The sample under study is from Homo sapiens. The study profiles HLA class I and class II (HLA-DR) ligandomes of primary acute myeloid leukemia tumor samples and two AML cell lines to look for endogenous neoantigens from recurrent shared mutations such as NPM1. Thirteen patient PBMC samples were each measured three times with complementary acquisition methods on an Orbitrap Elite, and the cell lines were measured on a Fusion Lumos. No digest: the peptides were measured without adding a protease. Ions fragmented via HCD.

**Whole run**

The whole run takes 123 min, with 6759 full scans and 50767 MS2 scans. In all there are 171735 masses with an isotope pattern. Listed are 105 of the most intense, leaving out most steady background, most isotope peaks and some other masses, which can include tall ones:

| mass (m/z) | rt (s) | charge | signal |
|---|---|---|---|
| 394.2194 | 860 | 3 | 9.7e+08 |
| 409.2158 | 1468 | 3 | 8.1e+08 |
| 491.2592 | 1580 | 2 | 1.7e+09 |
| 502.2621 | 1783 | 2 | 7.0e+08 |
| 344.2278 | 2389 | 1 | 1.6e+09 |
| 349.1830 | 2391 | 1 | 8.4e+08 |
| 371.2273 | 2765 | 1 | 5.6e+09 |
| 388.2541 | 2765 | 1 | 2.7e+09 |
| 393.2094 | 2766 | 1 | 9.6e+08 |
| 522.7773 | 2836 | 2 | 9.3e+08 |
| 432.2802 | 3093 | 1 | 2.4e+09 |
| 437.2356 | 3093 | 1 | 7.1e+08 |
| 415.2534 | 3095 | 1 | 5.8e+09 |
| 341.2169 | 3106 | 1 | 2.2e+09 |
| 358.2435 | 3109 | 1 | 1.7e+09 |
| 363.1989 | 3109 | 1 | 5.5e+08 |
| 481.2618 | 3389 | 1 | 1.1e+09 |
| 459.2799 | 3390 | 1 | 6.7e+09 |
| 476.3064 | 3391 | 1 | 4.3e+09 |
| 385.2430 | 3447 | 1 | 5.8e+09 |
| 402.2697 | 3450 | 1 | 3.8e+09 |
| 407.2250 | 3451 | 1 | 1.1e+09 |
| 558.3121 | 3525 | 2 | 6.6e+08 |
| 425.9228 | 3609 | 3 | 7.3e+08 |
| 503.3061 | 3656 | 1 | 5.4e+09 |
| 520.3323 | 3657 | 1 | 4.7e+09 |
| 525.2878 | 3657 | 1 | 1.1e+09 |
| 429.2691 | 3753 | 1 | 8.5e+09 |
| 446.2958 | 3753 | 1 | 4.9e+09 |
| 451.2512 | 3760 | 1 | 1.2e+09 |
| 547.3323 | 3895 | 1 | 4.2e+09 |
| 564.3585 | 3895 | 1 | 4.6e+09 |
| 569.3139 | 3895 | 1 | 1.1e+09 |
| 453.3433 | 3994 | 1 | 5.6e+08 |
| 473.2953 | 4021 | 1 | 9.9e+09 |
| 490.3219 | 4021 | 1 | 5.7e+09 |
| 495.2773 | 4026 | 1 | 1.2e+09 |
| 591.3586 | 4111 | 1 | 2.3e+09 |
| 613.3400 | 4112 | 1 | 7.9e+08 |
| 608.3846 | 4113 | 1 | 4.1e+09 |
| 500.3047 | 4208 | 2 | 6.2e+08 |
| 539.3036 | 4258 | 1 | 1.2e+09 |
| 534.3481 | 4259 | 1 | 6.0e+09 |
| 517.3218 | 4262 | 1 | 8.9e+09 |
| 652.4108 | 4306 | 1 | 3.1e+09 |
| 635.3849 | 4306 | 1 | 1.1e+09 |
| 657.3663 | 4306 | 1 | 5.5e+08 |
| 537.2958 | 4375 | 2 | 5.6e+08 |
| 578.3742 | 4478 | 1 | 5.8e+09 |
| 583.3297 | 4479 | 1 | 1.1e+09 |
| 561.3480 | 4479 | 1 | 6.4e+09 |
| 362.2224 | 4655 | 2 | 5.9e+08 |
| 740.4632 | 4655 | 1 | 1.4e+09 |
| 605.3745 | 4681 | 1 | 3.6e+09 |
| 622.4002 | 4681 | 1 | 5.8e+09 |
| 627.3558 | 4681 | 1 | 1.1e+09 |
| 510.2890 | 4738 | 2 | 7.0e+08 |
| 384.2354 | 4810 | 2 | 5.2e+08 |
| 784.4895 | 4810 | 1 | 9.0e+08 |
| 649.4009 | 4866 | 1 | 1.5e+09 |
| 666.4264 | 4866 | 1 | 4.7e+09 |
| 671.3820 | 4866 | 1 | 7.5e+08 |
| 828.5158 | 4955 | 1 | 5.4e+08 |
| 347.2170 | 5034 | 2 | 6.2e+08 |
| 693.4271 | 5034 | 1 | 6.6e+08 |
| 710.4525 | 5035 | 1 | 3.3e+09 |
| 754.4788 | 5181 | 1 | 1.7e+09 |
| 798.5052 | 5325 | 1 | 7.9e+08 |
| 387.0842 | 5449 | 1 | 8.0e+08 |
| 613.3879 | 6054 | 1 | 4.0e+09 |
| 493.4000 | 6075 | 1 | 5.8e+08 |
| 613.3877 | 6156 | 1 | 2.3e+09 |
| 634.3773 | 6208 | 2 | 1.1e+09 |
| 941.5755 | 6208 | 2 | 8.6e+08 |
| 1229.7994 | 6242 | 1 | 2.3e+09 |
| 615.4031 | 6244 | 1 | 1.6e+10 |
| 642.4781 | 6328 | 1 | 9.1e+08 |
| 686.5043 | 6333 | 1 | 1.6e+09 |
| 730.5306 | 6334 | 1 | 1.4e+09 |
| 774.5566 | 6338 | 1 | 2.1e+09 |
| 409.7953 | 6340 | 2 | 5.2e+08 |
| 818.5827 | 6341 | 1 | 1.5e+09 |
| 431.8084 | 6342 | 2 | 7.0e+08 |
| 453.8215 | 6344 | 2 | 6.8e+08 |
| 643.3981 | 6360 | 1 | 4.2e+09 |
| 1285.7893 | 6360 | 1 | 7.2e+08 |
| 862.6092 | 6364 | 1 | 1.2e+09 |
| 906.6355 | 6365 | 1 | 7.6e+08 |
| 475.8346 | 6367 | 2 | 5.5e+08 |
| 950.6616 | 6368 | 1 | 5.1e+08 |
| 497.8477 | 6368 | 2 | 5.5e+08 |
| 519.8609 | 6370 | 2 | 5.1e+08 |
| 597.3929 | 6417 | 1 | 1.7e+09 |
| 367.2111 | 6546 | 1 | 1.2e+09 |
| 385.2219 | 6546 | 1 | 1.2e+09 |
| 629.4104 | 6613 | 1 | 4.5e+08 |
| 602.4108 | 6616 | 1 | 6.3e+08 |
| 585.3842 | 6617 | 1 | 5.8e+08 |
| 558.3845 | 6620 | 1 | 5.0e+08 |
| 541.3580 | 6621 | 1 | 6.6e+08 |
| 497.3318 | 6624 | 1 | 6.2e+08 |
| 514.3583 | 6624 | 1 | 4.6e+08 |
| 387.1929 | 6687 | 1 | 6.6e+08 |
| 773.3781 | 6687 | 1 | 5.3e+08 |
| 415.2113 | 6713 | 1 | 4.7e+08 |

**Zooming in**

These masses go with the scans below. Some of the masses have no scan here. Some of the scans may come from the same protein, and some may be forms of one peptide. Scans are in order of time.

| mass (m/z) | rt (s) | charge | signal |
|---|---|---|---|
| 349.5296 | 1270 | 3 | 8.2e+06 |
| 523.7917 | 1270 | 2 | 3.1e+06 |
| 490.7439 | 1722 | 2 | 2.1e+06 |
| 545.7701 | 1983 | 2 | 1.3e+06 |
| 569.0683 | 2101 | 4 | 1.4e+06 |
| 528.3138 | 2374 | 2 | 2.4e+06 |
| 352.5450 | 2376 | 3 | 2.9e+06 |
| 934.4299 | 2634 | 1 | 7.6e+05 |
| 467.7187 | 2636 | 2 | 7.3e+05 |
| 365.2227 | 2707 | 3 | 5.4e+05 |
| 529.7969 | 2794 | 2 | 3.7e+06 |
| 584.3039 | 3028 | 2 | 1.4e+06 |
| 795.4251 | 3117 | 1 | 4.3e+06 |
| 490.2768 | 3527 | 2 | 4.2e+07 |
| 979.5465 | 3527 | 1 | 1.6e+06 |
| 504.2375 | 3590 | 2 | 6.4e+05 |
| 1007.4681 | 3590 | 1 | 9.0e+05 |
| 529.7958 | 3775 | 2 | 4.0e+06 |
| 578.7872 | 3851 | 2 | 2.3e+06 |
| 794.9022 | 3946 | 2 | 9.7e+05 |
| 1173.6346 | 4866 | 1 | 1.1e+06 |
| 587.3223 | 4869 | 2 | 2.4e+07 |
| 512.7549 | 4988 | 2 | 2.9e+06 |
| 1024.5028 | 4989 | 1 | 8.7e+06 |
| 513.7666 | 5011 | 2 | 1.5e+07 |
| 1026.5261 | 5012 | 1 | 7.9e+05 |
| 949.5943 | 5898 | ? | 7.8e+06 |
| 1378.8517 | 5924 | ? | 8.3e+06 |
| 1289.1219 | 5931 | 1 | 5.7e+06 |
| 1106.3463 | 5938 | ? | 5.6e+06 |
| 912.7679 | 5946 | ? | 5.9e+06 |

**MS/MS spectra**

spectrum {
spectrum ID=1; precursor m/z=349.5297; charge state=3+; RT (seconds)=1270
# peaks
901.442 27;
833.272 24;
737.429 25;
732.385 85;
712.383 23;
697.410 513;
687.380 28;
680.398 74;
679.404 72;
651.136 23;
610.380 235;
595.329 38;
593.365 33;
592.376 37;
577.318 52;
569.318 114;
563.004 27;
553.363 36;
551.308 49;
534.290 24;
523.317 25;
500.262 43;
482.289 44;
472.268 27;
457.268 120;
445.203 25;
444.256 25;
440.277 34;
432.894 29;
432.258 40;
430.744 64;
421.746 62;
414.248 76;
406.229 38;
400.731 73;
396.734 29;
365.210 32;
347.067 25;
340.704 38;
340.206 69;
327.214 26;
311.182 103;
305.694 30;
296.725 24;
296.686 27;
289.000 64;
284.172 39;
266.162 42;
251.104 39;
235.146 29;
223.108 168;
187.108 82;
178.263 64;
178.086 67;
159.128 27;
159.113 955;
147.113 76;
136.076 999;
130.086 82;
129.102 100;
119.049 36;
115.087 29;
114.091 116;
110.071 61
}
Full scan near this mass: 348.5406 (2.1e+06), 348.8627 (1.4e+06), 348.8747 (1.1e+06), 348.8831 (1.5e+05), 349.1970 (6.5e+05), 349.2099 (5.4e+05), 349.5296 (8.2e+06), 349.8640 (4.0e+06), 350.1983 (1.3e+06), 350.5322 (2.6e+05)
Matches:
1. SVYSGIRHK (secure)
Ion assignments: H immonium 110.071, y1-H2O 129.102, y1-NH3 130.086, Y immonium 136.076, y1 147.113, a2 159.113, b2 187.108, int. YS-CO 223.108, int. YS 251.104, y2-H2O 266.162, y2 284.172, y5^2 305.694, int. GIR 327.214, y6-H2O^2 340.206, int. SGIR 414.248, y7^2 430.744, y3 440.277, y4 553.363, y5 610.380, y6-H2O 679.404, y6 697.410

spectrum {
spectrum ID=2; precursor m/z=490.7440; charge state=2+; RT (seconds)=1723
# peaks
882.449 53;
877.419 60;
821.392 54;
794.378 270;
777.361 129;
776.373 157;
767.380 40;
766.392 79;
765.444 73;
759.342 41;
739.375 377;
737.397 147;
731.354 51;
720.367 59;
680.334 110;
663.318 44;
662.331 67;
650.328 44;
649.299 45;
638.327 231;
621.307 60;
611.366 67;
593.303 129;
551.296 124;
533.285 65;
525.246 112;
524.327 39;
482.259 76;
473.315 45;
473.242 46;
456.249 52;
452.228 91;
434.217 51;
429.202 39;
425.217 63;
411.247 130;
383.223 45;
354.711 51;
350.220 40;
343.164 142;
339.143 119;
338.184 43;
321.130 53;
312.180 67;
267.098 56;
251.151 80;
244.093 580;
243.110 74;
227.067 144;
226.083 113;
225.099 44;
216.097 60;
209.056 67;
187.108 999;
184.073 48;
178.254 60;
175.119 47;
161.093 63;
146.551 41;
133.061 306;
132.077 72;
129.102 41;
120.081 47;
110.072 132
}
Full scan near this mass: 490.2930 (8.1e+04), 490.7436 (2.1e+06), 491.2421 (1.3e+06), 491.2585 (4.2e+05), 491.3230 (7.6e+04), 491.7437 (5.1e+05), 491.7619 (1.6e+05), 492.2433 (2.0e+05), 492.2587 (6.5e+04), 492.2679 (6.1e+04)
Matches:
1. DQVIHSNPA (secure)
Ion assignments: H immonium 110.072, y2 187.108, a2 216.097, int. HS 225.099, b2-H2O 226.083, b2-NH3 227.067, b2 244.093, int. IH 251.151, int. HSN-H2O 321.130, int. IHS 338.184, int. HSN 339.143, b3 343.164, int. VIH 350.220, int. IHSN 452.228, b4 456.249, y5 525.246, b5 593.303, y6-NH3 621.307, y6 638.327, b6-H2O 662.331, b6-NH3 663.318, b6 680.334, y7-NH3 720.367, y7 737.397, b7-H2O 776.373, b7-NH3 777.361, b7 794.378

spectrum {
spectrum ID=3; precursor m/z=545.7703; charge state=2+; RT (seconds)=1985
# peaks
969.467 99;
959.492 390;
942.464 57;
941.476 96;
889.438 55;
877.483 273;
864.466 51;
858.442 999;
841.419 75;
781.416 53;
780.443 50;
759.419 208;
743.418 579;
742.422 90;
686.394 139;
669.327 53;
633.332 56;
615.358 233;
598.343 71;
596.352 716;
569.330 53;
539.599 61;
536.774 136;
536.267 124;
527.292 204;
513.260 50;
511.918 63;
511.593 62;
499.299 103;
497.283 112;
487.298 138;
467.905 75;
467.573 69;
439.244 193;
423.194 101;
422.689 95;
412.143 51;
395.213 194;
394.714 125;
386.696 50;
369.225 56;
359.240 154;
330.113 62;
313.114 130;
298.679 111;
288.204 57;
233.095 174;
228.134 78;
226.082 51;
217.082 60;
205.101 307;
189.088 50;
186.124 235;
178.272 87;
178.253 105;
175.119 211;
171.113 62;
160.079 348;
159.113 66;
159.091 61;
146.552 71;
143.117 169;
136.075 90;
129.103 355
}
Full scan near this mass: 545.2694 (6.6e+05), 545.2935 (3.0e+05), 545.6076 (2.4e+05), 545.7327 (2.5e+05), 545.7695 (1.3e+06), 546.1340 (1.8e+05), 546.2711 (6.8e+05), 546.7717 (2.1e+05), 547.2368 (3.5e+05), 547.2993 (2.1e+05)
Matches:
1. MTDGAQQALR (secure)
Ion assignments: y1 175.119, a2 205.101, b2 233.095, y2 288.204, b3-H2O 330.113, y3 359.240, y4 487.298, y5 615.358, y6 686.394, y7 743.418, y8-NH3 841.419, y8 858.442, y9-H2O 941.476, y9-NH3 942.464, y9 959.492

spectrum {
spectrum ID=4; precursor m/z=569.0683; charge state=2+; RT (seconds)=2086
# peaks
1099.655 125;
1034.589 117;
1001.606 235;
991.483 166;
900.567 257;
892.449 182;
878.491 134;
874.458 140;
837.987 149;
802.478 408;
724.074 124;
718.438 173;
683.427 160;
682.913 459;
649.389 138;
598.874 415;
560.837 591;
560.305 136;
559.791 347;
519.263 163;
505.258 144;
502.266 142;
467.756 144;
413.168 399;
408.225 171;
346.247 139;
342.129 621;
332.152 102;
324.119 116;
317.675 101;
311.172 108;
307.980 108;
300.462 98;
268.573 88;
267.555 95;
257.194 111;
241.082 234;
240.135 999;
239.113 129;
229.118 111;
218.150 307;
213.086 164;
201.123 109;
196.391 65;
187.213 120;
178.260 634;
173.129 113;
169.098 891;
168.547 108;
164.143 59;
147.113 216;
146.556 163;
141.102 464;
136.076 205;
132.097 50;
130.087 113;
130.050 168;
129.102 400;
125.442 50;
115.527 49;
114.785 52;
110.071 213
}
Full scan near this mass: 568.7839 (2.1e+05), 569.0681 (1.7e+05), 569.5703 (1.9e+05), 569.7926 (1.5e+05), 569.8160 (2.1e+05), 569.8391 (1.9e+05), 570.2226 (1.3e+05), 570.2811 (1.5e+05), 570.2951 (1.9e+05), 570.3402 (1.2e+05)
Matches: no confident match

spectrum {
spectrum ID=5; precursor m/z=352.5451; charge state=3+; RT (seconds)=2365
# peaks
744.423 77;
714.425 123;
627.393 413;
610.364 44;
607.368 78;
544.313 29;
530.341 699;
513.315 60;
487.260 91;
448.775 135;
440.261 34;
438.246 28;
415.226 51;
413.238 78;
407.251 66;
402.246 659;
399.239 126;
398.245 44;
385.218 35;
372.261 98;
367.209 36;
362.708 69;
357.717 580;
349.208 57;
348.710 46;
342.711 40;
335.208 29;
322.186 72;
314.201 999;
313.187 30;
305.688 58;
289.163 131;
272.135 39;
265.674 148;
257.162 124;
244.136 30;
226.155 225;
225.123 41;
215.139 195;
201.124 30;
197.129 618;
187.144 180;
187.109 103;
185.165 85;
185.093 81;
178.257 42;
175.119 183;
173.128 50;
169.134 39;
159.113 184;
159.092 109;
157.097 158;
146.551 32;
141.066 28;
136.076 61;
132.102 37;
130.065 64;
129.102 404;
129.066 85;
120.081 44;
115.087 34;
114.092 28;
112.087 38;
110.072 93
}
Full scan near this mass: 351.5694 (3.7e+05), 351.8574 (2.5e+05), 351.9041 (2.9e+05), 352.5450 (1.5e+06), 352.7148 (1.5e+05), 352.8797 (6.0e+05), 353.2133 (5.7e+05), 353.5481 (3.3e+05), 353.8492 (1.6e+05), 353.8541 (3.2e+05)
Matches:
1. ELVSPKLNR (secure)
Ion assignments: R-NH3 immonium 112.087, int. SP-CO 157.097, int. VS-CO 159.113, y1 175.119, int. SP 185.093, int. VS 187.109, a2 215.139, b2-H2O 225.123, int. PK 226.155, y4-NH3^2 257.162, y4^2 265.674, y2-NH3 272.135, y2 289.163, y5-NH3^2 305.688, int. SPK 313.187, y5^2 314.201, y6-H2O^2 348.710, y6^2 357.717, y3-NH3 385.218, y7-H2O^2 398.245, y3 402.246, y7^2 407.251, y4-NH3 513.315, y4 530.341, y5-NH3 610.364, y5 627.393, y6 714.425

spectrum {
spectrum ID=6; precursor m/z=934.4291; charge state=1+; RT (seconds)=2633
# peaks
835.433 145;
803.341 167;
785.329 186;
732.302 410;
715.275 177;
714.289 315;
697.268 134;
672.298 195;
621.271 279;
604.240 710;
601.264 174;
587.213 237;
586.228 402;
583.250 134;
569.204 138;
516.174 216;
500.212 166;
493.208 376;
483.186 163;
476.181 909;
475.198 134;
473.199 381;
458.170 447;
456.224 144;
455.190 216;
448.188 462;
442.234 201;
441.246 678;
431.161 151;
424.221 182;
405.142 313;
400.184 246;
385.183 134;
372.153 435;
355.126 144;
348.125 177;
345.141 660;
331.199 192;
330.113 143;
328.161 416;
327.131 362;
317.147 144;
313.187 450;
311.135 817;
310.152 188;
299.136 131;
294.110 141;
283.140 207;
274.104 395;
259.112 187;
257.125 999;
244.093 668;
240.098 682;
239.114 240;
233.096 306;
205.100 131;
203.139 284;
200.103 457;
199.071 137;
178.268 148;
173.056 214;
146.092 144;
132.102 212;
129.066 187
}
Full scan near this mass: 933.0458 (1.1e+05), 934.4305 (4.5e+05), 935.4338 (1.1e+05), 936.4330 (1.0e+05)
Against scan 3, this peptide measures about 156.10 Da lighter. The peaks in common include scan 3's b2. Shifted by that mass: that scan's y2 to 132.102 (y1 here), y3 to 203.139 (y2 here), y4 to 331.199 (y3 here).
Matches:
1. MTDGAQQAL (secure)
Ion assignments: y1 132.102, y2 203.139, a2 205.100, b2 233.096, int. DGA 244.093, int. GAQ 257.125, int. TDG 274.104, y3-H2O 313.187, int. AQQ 328.161, y3 331.199, int. TDGA 345.141, b3 348.125, int. DGAQ 372.153, int. GAQQ 385.183, b4 405.142, y4-H2O 441.246, y4-NH3 442.234, a5 448.188, b5-H2O 458.170, b5 476.181, b6-H2O 586.228, b6-NH3 587.213, b6 604.240, b7-H2O 714.289, b7-NH3 715.275, b7 732.302, b8-H2O 785.329, b8 803.341

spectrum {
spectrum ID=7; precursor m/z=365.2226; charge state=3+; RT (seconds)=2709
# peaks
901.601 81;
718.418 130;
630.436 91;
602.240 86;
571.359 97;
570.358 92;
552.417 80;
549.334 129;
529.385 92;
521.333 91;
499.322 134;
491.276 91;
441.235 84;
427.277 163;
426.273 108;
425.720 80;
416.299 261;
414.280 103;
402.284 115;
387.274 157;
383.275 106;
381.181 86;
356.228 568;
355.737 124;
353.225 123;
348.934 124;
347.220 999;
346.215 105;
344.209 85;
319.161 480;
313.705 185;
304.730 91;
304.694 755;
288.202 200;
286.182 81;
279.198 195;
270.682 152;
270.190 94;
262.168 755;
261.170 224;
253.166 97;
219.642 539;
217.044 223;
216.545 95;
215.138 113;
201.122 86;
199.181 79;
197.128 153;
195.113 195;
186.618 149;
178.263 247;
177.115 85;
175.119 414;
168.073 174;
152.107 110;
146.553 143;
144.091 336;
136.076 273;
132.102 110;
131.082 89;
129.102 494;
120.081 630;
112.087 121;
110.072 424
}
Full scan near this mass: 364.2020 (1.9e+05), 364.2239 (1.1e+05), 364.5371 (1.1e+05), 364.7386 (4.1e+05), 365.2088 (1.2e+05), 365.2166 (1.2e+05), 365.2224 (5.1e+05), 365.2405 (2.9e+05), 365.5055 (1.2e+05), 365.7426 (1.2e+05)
Matches: unidentified

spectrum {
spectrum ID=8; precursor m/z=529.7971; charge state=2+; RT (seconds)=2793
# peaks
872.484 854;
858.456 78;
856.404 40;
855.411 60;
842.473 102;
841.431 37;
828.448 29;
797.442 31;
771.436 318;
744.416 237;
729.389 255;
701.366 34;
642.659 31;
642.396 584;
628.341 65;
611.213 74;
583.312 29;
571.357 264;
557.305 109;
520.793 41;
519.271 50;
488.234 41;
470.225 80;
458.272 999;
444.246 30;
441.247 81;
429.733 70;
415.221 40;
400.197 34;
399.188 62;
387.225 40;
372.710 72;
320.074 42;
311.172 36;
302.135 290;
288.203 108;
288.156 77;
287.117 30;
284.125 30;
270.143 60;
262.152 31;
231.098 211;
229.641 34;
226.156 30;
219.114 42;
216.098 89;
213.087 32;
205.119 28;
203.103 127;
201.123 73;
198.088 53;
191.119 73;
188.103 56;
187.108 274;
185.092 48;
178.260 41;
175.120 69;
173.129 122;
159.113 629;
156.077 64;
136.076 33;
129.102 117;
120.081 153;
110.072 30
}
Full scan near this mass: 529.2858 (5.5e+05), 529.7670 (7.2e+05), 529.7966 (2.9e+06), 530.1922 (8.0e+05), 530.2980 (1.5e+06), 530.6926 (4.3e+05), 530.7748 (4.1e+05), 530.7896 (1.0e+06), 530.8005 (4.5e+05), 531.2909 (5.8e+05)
Matches:
1. SVTEAIPVSR (secure)
Ion assignments: a2 159.113, int. VT-CO 173.129, y1 175.120, b2 187.108, int. VT 201.123, int. TE-CO 203.103, int. TE-H2O 213.087, int. TE 231.098, y2 262.152, b3-H2O 270.143, int. TEA-H2O 284.125, b3 288.156, int. TEA 302.135, b4-H2O 399.188, int. TEAI 415.221, y4-NH3 441.247, y4 458.272, b5-H2O 470.225, b5 488.234, prec-H2O^2 520.793, y5 571.357, b6-H2O 583.312, y6 642.396, y7 771.436, b8 797.442, y8 872.484

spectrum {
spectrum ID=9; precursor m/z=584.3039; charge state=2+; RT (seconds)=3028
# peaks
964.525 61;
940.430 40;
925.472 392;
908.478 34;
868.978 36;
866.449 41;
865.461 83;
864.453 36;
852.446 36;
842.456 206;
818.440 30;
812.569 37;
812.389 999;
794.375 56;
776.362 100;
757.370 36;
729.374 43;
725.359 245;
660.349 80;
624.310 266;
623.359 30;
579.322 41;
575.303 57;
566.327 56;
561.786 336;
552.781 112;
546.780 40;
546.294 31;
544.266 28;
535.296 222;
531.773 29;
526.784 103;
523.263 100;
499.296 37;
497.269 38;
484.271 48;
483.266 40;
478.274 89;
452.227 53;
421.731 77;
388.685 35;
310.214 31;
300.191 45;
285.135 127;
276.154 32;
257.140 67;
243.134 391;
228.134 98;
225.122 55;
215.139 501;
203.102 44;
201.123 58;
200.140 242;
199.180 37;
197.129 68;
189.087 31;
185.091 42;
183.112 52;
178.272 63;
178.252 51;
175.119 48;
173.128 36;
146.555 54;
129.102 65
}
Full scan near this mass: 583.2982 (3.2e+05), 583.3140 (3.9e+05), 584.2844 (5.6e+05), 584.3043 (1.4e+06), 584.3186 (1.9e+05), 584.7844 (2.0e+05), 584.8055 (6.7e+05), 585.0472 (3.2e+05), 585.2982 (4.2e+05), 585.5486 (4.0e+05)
Matches:
1. ELISTTANYR (secure)
Ion assignments: int. IS-CO 173.128, y1 175.119, int. IS-H2O 183.112, int. TT-H2O 185.091, int. ST 189.087, int. IS 201.123, int. TT 203.102, a2 215.139, b2-H2O 225.122, b2 243.134, y3 452.227, y4 523.263, prec-H2O^2 575.303, y5 624.310, y6 725.359, y7-H2O 794.375, y7 812.389, y8 925.472

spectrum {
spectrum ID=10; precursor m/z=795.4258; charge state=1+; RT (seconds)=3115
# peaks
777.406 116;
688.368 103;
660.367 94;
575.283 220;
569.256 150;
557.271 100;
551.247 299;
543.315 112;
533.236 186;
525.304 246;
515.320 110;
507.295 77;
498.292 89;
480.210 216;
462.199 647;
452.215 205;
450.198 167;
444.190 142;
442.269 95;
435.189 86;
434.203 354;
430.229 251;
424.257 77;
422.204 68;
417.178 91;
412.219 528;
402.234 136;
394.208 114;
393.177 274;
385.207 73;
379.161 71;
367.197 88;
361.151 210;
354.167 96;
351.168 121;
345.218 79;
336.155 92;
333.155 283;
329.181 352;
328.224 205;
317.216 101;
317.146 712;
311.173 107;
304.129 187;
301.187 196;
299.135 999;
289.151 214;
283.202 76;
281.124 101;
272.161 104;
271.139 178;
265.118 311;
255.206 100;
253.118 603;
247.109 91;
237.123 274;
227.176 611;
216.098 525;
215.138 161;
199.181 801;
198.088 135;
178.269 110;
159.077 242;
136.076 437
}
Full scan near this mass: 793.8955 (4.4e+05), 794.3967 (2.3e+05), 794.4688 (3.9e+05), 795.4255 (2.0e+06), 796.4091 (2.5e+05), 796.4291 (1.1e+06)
Matches:
1. LITGGTYA (uncertain)
2. SQLLTYA (uncertain)
3. LLQSTYA (outside chance)
Ion assignments (best match): Y immonium 136.076, int. TGG-H2O 198.088, a2 199.181, int. TGG 216.098, b2 227.176, y2 253.118, int. ITG 272.161, int. TGGT 317.146, b3 328.224, int. ITGG 329.181, y3-H2O 336.155, y3 354.167, int. GGTY 379.161, y4-H2O 393.177, b5-H2O 424.257, b5 442.269, y5-H2O 450.198, a6 515.320, b6-H2O 525.304, b6 543.315, y6-H2O 551.247, y6 569.256, b7-H2O 688.368

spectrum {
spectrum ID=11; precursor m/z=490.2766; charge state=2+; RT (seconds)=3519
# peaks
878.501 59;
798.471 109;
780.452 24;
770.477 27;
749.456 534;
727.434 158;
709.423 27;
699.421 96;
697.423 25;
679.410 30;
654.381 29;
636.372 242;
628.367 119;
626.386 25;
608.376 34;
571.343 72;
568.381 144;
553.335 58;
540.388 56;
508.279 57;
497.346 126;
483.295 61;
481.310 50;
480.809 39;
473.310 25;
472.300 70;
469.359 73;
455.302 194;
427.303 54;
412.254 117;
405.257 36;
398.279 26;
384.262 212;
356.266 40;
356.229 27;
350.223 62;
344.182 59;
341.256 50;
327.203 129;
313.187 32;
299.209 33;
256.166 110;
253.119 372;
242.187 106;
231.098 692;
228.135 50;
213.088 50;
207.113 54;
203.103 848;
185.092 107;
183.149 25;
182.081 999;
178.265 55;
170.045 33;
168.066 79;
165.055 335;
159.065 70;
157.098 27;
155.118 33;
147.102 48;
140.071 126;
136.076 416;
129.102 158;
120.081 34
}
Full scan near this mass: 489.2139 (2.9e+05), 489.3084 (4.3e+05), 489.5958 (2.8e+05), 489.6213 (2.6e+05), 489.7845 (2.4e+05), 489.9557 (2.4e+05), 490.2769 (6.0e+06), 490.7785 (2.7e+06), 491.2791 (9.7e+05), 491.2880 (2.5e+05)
Matches:
1. TEIKVGVAY (secure)
Ion assignments: int. VG-CO 129.102, Y immonium 136.076, int. VG 157.098, y1 182.081, a2 203.103, b2-H2O 213.088, int. GVA 228.135, b2 231.098, int. IK 242.187, y2 253.119, int. VGV 256.166, int. VGVA 327.203, int. IKV 341.256, b3 344.182, int. KVGV 384.262, int. IKVG 398.279, y5 508.279, b5-H2O 553.335, b5 571.343, b6 628.367, y6 636.372, b7-H2O 709.423, b7 727.434, y7 749.456, a8 770.477, b8 798.471, y8 878.501

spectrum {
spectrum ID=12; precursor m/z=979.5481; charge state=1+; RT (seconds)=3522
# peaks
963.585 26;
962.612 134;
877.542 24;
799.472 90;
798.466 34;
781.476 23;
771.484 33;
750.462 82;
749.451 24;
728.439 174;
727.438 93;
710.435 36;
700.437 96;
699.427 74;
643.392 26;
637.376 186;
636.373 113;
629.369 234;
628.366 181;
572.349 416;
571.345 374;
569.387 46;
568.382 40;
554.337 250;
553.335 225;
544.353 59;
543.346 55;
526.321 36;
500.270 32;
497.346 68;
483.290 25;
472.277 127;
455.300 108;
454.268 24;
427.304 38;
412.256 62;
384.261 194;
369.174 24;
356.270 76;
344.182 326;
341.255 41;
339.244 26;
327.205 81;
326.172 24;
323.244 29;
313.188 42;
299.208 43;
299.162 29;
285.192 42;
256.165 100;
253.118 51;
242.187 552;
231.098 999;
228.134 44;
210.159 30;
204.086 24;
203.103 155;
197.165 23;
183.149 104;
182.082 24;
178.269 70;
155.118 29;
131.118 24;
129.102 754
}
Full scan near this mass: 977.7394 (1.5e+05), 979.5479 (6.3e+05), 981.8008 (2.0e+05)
The same neutral mass as scan 11, in a different charge state and at about the same time. Recurring here: that scan's b5, b6, b7, b8, y1, y2, y6 and y7.
Matches:
1. TEIKVGVAY (secure)
Ion assignments: y1 182.082, a2 203.103, int. GVA 228.134, b2 231.098, y2 253.118, int. VGV 256.165, int. KVG 285.192, int. VGVA 327.205, int. IKV 341.255, b3 344.182, int. KVGV 384.261, b4-H2O 454.268, b4 472.277, b5-H2O 553.335, b5 571.345, b6 628.366, y6 636.373, b7 727.438, y7 749.451, b8 798.466

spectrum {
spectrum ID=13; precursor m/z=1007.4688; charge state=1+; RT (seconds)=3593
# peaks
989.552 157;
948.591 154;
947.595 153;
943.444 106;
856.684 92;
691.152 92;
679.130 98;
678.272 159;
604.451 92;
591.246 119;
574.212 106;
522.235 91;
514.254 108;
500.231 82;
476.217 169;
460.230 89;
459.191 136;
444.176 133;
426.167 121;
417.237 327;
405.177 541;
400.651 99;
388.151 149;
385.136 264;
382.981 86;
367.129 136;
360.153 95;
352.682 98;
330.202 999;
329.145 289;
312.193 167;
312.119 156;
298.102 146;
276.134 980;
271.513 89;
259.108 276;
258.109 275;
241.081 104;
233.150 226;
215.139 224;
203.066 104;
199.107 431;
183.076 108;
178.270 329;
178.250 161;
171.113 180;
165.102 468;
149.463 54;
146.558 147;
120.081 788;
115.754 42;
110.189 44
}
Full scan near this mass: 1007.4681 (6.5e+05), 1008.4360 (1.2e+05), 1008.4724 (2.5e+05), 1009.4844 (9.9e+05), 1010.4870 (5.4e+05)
Matches:
1. FQEADSPTL (secure)
Ion assignments: F immonium 120.081, int. PT-CO 171.113, int. PT 199.107, int. DS 203.066, y2-H2O 215.139, y2 233.150, int. QE 258.109, b2 276.134, y3-H2O 312.193, int. QEA 329.145, y3 330.202, b3 405.177, y4 417.237, int. QEAD 444.176, b4-NH3 459.191, b4 476.217, y5-H2O 514.254, b5-NH3 574.212, b5 591.246, b6 678.272

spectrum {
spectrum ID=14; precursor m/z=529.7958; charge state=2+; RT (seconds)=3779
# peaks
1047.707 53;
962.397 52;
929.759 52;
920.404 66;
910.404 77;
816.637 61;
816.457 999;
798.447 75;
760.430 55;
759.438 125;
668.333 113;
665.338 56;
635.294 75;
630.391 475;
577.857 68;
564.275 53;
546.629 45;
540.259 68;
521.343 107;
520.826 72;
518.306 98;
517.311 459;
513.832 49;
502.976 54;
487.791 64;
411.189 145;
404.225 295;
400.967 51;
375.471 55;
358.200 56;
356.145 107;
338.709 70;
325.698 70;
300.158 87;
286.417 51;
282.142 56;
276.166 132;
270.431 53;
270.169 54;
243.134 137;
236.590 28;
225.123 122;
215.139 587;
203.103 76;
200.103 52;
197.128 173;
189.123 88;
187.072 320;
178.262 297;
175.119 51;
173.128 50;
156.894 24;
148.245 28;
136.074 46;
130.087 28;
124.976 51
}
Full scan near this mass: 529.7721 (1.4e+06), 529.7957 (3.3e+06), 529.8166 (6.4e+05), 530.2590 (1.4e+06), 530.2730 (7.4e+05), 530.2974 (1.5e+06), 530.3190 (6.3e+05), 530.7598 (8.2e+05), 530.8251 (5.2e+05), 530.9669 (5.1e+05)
Matches:
1. EIGELLQTR (secure)
Ion assignments: y1 175.119, int. GE 187.072, a2 215.139, b2-H2O 225.123, b2 243.134, y2 276.166, b3-H2O 282.142, b3 300.158, y3 404.225, b4-H2O 411.189, y4 517.311, y5 630.391, y6 759.438, y7-H2O 798.447, y7 816.457

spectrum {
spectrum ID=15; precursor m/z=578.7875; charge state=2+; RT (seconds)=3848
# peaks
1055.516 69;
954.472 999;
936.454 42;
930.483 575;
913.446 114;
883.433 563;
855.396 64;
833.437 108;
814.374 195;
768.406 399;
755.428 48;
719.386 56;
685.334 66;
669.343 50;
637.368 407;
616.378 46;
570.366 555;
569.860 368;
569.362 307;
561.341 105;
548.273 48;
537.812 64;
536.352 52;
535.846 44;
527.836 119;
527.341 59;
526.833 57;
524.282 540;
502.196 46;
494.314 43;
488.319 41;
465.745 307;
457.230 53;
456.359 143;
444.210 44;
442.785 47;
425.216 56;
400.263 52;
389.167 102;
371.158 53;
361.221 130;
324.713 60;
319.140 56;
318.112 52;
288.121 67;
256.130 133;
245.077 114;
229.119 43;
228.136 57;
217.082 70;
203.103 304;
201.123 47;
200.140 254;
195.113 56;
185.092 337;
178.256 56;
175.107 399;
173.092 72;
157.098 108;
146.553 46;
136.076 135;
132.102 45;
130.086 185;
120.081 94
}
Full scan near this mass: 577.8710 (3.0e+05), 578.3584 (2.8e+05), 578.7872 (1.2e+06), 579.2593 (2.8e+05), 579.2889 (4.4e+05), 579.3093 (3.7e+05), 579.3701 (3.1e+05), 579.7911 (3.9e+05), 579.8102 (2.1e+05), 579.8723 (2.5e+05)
Matches:
1. TTADMIYSRV (secure)
Ion assignments: Y immonium 136.076, int. TA 173.092, a2 175.107, b2-H2O 185.092, b2 203.103, b3-H2O 256.130, int. TAD 288.121, int. ADM 318.112, y3 361.221, b4-H2O 371.158, b4 389.167, b5-H2O 502.196, y4 524.282, y5 637.368, y6 768.406, y7 883.433, y8-H2O 936.454, y8 954.472, y9 1055.516

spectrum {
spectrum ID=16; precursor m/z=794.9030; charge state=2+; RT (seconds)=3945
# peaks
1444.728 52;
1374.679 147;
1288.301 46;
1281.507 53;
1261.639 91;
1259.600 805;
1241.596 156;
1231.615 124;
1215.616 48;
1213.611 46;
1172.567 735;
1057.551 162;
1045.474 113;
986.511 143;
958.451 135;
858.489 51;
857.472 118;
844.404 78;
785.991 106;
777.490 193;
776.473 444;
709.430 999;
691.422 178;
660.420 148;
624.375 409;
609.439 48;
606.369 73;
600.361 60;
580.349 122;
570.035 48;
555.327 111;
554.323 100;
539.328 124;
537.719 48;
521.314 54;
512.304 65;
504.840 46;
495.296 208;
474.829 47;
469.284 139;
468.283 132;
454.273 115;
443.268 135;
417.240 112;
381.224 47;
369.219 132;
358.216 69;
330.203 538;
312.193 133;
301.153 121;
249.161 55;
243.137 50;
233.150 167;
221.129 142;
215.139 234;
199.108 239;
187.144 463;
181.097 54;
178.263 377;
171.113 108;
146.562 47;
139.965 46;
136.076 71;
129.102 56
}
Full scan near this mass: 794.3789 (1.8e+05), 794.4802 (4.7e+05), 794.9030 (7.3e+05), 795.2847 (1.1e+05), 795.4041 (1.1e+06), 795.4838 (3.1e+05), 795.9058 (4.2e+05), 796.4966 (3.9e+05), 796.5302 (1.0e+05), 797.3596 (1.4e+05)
Compared with scan 13, the neutral mass is about 581.33 Da heavier. The peaks in common include that scan's y2, y3 and y4. Moved by the same mass: scan 13's b2 to 857.472 (b7 here), b3 to 986.511 (b8 here), b4 to 1057.551 (b9 here), b5 to 1172.567 (b10 here), b6 to 1259.600 (b11 here).
Matches:
1. TINPRFQEADSPTL (secure)
Ion assignments: a2 187.144, b2 215.139, y2 233.150, y3-H2O 312.193, y3 330.203, y4 417.240, b7 857.472, b8 986.511, b9 1057.551, b10 1172.567, a11 1231.615, b11-H2O 1241.596, b11 1259.600, y12 1374.679

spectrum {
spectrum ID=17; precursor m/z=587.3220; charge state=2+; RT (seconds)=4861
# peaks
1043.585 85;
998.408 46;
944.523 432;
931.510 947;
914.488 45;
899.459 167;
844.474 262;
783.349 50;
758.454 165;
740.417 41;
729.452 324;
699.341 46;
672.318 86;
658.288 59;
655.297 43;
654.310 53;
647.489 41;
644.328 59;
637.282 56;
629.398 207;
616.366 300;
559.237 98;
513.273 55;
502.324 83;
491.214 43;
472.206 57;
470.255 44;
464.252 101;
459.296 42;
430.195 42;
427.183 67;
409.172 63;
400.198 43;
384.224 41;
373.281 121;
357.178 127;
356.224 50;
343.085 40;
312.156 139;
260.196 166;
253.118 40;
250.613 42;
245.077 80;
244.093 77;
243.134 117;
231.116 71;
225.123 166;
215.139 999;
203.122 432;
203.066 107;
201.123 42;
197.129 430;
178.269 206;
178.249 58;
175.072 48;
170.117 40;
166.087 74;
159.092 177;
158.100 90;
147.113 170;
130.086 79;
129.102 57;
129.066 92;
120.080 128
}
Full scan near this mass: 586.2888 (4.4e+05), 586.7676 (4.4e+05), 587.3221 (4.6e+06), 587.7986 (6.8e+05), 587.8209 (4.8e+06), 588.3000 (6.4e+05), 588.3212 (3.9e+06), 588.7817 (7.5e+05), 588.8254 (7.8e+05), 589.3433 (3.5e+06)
Matches:
1. EISDLNELLK (secure)
Ion assignments: y1-H2O 129.102, y1-NH3 130.086, y1 147.113, int. SD-CO 175.072, int. IS 201.123, int. SD 203.066, a2 215.139, b2-H2O 225.123, b2 243.134, int. NE 244.093, y2 260.196, b3-H2O 312.156, y6-H2O^2 356.224, int. LNE 357.178, y3 373.281, b4-H2O 427.183, int. SDLN 430.195, int. DLNE 472.206, y4 502.324, y5 616.366, a6 644.328, b6-H2O 654.310, b6-NH3 655.297, b6 672.318, y6 729.452, b7-H2O 783.349, y7 844.474, y8-NH3 914.488, y8 931.510

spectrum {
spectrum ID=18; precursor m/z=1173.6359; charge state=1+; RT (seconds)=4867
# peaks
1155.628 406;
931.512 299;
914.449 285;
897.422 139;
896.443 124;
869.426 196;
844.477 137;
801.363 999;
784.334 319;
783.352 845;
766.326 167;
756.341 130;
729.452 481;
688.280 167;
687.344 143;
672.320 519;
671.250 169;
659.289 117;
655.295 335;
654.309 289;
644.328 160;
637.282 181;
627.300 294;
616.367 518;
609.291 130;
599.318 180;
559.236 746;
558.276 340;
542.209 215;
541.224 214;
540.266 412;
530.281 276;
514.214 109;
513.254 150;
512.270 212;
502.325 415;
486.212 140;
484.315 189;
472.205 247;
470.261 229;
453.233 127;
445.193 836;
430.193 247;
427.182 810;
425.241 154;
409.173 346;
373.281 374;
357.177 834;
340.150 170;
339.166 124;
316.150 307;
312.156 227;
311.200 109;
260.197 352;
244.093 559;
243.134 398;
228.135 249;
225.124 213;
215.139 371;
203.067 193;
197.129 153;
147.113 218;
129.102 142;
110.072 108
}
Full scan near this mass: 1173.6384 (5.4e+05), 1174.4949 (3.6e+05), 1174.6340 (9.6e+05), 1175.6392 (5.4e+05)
Same neutral mass as scan 17, at another charge and at about the same time. Shared peaks include scan 17's y1, y2, y3, y4, y5, y6, y7 and y8.
Matches:
1. EISDLNELLK (secure)
Ion assignments: y1-H2O 129.102, y1 147.113, int. SD 203.067, a2 215.139, int. LN 228.135, b2 243.134, int. NE 244.093, y2 260.197, int. ISD 316.150, int. LNE-H2O 339.166, int. LNE 357.177, y3 373.281, int. SDLN 430.193, b4 445.193, int. LNEL 470.261, int. DLNE 472.205, y4-H2O 484.315, y4 502.325, a5 530.281, b5-H2O 540.266, b5 558.276, y5 616.367, a6 644.328, b6-H2O 654.309, b6-NH3 655.295, b6 672.320, y6 729.452, b7-H2O 783.352, b7-NH3 784.334, b7 801.363, y7 844.477, b8-H2O 896.443, b8-NH3 897.422, b8 914.449, y8 931.512, prec-H2O 1155.628

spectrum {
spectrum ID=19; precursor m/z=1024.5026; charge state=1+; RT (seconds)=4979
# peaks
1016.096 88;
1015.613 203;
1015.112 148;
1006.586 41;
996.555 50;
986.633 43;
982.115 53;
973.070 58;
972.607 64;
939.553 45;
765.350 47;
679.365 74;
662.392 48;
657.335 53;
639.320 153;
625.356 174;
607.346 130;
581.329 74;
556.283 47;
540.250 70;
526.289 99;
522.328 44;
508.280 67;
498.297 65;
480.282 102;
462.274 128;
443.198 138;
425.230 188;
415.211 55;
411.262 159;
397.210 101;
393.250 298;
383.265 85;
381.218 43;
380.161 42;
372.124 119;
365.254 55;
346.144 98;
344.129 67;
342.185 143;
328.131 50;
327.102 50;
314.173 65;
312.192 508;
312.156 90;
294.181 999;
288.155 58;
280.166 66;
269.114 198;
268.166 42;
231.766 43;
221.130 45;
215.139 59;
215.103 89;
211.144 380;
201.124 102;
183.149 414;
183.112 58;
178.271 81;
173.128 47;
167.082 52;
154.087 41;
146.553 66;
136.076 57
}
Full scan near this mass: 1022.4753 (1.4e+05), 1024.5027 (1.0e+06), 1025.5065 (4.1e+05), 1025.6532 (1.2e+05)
Matches:
1. VDMPITVSY (probable)
Ion assignments: Y immonium 136.076, b2 215.103, y2 269.114, b3 346.144, b4 443.198, b5 556.283, b6-H2O 639.320, b6 657.335, y6 679.365

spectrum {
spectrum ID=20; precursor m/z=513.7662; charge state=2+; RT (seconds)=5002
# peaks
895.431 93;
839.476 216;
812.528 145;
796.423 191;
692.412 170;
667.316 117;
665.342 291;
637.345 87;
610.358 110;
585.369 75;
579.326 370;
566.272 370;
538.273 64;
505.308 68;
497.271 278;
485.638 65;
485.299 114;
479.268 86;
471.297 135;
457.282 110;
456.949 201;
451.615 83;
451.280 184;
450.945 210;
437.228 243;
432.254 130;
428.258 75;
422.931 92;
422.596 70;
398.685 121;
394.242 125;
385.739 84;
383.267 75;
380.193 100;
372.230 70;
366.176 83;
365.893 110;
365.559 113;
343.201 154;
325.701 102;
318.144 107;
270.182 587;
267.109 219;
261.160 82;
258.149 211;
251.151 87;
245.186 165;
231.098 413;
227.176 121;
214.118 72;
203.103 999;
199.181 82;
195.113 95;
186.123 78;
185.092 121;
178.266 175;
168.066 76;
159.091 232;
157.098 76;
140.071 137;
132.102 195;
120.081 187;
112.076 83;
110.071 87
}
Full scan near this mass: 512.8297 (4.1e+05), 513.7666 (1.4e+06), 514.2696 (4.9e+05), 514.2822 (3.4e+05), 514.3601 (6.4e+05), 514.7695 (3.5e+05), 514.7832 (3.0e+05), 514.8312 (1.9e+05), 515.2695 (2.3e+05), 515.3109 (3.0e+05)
Matches:
1. TEWLHEVL (secure)
Ion assignments: H immonium 110.071, y1 132.102, W immonium 159.091, a2 203.103, b2 231.098, int. HEV 366.176, int. LHE 380.193, b6^2 398.685, int. WLH 437.228, y4-H2O 479.268, y4 497.271, int. EWLH 566.272, y5 610.358, b5 667.316, b7 895.431

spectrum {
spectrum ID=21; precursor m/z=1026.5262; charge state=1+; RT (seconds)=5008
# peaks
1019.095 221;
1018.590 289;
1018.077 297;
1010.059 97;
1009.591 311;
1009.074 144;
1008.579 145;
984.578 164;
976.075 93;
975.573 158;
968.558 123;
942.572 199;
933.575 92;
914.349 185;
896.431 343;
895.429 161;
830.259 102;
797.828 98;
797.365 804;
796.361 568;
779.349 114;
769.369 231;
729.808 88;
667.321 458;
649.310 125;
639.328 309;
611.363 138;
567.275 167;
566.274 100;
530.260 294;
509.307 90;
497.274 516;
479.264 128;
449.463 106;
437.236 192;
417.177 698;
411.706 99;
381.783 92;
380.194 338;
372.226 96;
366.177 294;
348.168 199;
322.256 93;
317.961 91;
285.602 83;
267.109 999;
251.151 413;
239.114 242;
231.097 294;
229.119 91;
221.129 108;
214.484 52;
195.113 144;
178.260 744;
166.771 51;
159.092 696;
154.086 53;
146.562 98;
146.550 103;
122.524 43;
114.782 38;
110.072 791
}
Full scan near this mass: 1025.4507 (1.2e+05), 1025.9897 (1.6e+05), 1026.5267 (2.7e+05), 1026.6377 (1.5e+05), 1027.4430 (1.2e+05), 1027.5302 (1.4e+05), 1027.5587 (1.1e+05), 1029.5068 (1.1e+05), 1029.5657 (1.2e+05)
The same neutral mass as scan 20, at another charge and at about the same time. Shared peaks include that scan's b2, b5, b7 and y4.
Matches:
1. TEWLHEVL (secure)
Ion assignments: H immonium 110.072, W immonium 159.092, b2 231.097, int. HEV-H2O 348.168, int. HEV 366.177, int. LHE 380.194, b3 417.177, y4-H2O 479.264, y4 497.274, b4 530.260, int. EWLH 566.274, a5 639.328, b5-H2O 649.310, b5 667.321, b6 796.361, b7 895.429

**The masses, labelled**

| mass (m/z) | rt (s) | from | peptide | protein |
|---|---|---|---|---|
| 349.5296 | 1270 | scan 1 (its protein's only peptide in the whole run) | SVYSGIRHK | INPP5A (rests on one peptide) |
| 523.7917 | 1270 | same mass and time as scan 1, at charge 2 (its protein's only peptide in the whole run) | SVYSGIRHK | INPP5A (rests on one peptide) |
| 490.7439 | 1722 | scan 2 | DQVIHSNPA | PRRC2A |
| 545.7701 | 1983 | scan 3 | MTDGAQQALR | RFC2 |
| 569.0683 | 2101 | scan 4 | unknown | - |
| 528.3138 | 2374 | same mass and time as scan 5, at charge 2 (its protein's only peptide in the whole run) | ELVSPKLNR | EXOSC9 (rests on one peptide) |
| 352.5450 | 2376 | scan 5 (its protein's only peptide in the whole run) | ELVSPKLNR | EXOSC9 (rests on one peptide) |
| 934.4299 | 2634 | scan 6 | MTDGAQQAL | RFC2 |
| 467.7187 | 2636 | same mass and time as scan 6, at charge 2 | MTDGAQQAL | RFC2 |
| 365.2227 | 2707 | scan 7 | unknown | - |
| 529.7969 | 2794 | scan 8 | SVTEAIPVSR | PRRC2A |
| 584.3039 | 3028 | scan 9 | ELISTTANYR | IK |
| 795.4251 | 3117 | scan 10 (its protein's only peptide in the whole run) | LITGGTYA (uncertain) | TSPAN3, if the peptide is right (rests on one peptide) |
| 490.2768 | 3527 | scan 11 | TEIKVGVAY | ADSS2 |
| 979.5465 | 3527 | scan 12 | TEIKVGVAY | ADSS2 |
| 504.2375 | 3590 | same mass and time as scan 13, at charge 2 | FQEADSPTL | ITGB7 |
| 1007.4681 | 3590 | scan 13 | FQEADSPTL | ITGB7 |
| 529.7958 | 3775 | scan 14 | EIGELLQTR | ADSS2 |
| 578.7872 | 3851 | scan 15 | TTADMIYSRV | RNF213 |
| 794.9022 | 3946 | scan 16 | TINPRFQEADSPTL | ITGB7 |
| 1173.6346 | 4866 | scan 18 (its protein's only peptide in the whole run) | EISDLNELLK | MRPL12 (rests on one peptide) |
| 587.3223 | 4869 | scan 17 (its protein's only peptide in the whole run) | EISDLNELLK | MRPL12 (rests on one peptide) |
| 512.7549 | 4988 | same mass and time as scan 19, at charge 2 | VDMPITVSY | QRICH1 |
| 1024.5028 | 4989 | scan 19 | VDMPITVSY | QRICH1 |
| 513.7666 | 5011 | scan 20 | TEWLHEVL | QRICH1 |
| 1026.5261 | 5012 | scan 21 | TEWLHEVL | QRICH1 |
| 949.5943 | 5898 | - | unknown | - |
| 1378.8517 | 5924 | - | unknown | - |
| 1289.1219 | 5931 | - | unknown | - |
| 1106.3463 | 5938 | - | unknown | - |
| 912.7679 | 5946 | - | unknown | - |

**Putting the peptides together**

- Scans 2 and 8: 2 peptides of Protein PRRC2A (PRRC2A, P48634). These scans cover residues 1466-1474 and 1788-1797 of its 2157 residues.
- Scans 3 and 6: 2 peptides of Replication factor C subunit 2 (RFC2, P35250). These scans cover residues 146-155 of its 354 residues.
- Scans 11, 12 and 14: 2 peptides of Adenylosuccinate synthetase isozyme 2 (ADSS2, P30520). These scans cover residues 316-324 and 370-378 of its 456 residues.
- Scans 13 and 16: 2 peptides of Integrin beta-7 (ITGB7, P26010). These scans cover residues 785-798 of its 798 residues.
- Scans 19, 20 and 21: 2 peptides of Transcriptional regulator QRICH1 (QRICH1, Q2TAL8). These scans cover residues 250-258 and 578-585 of its 776 residues.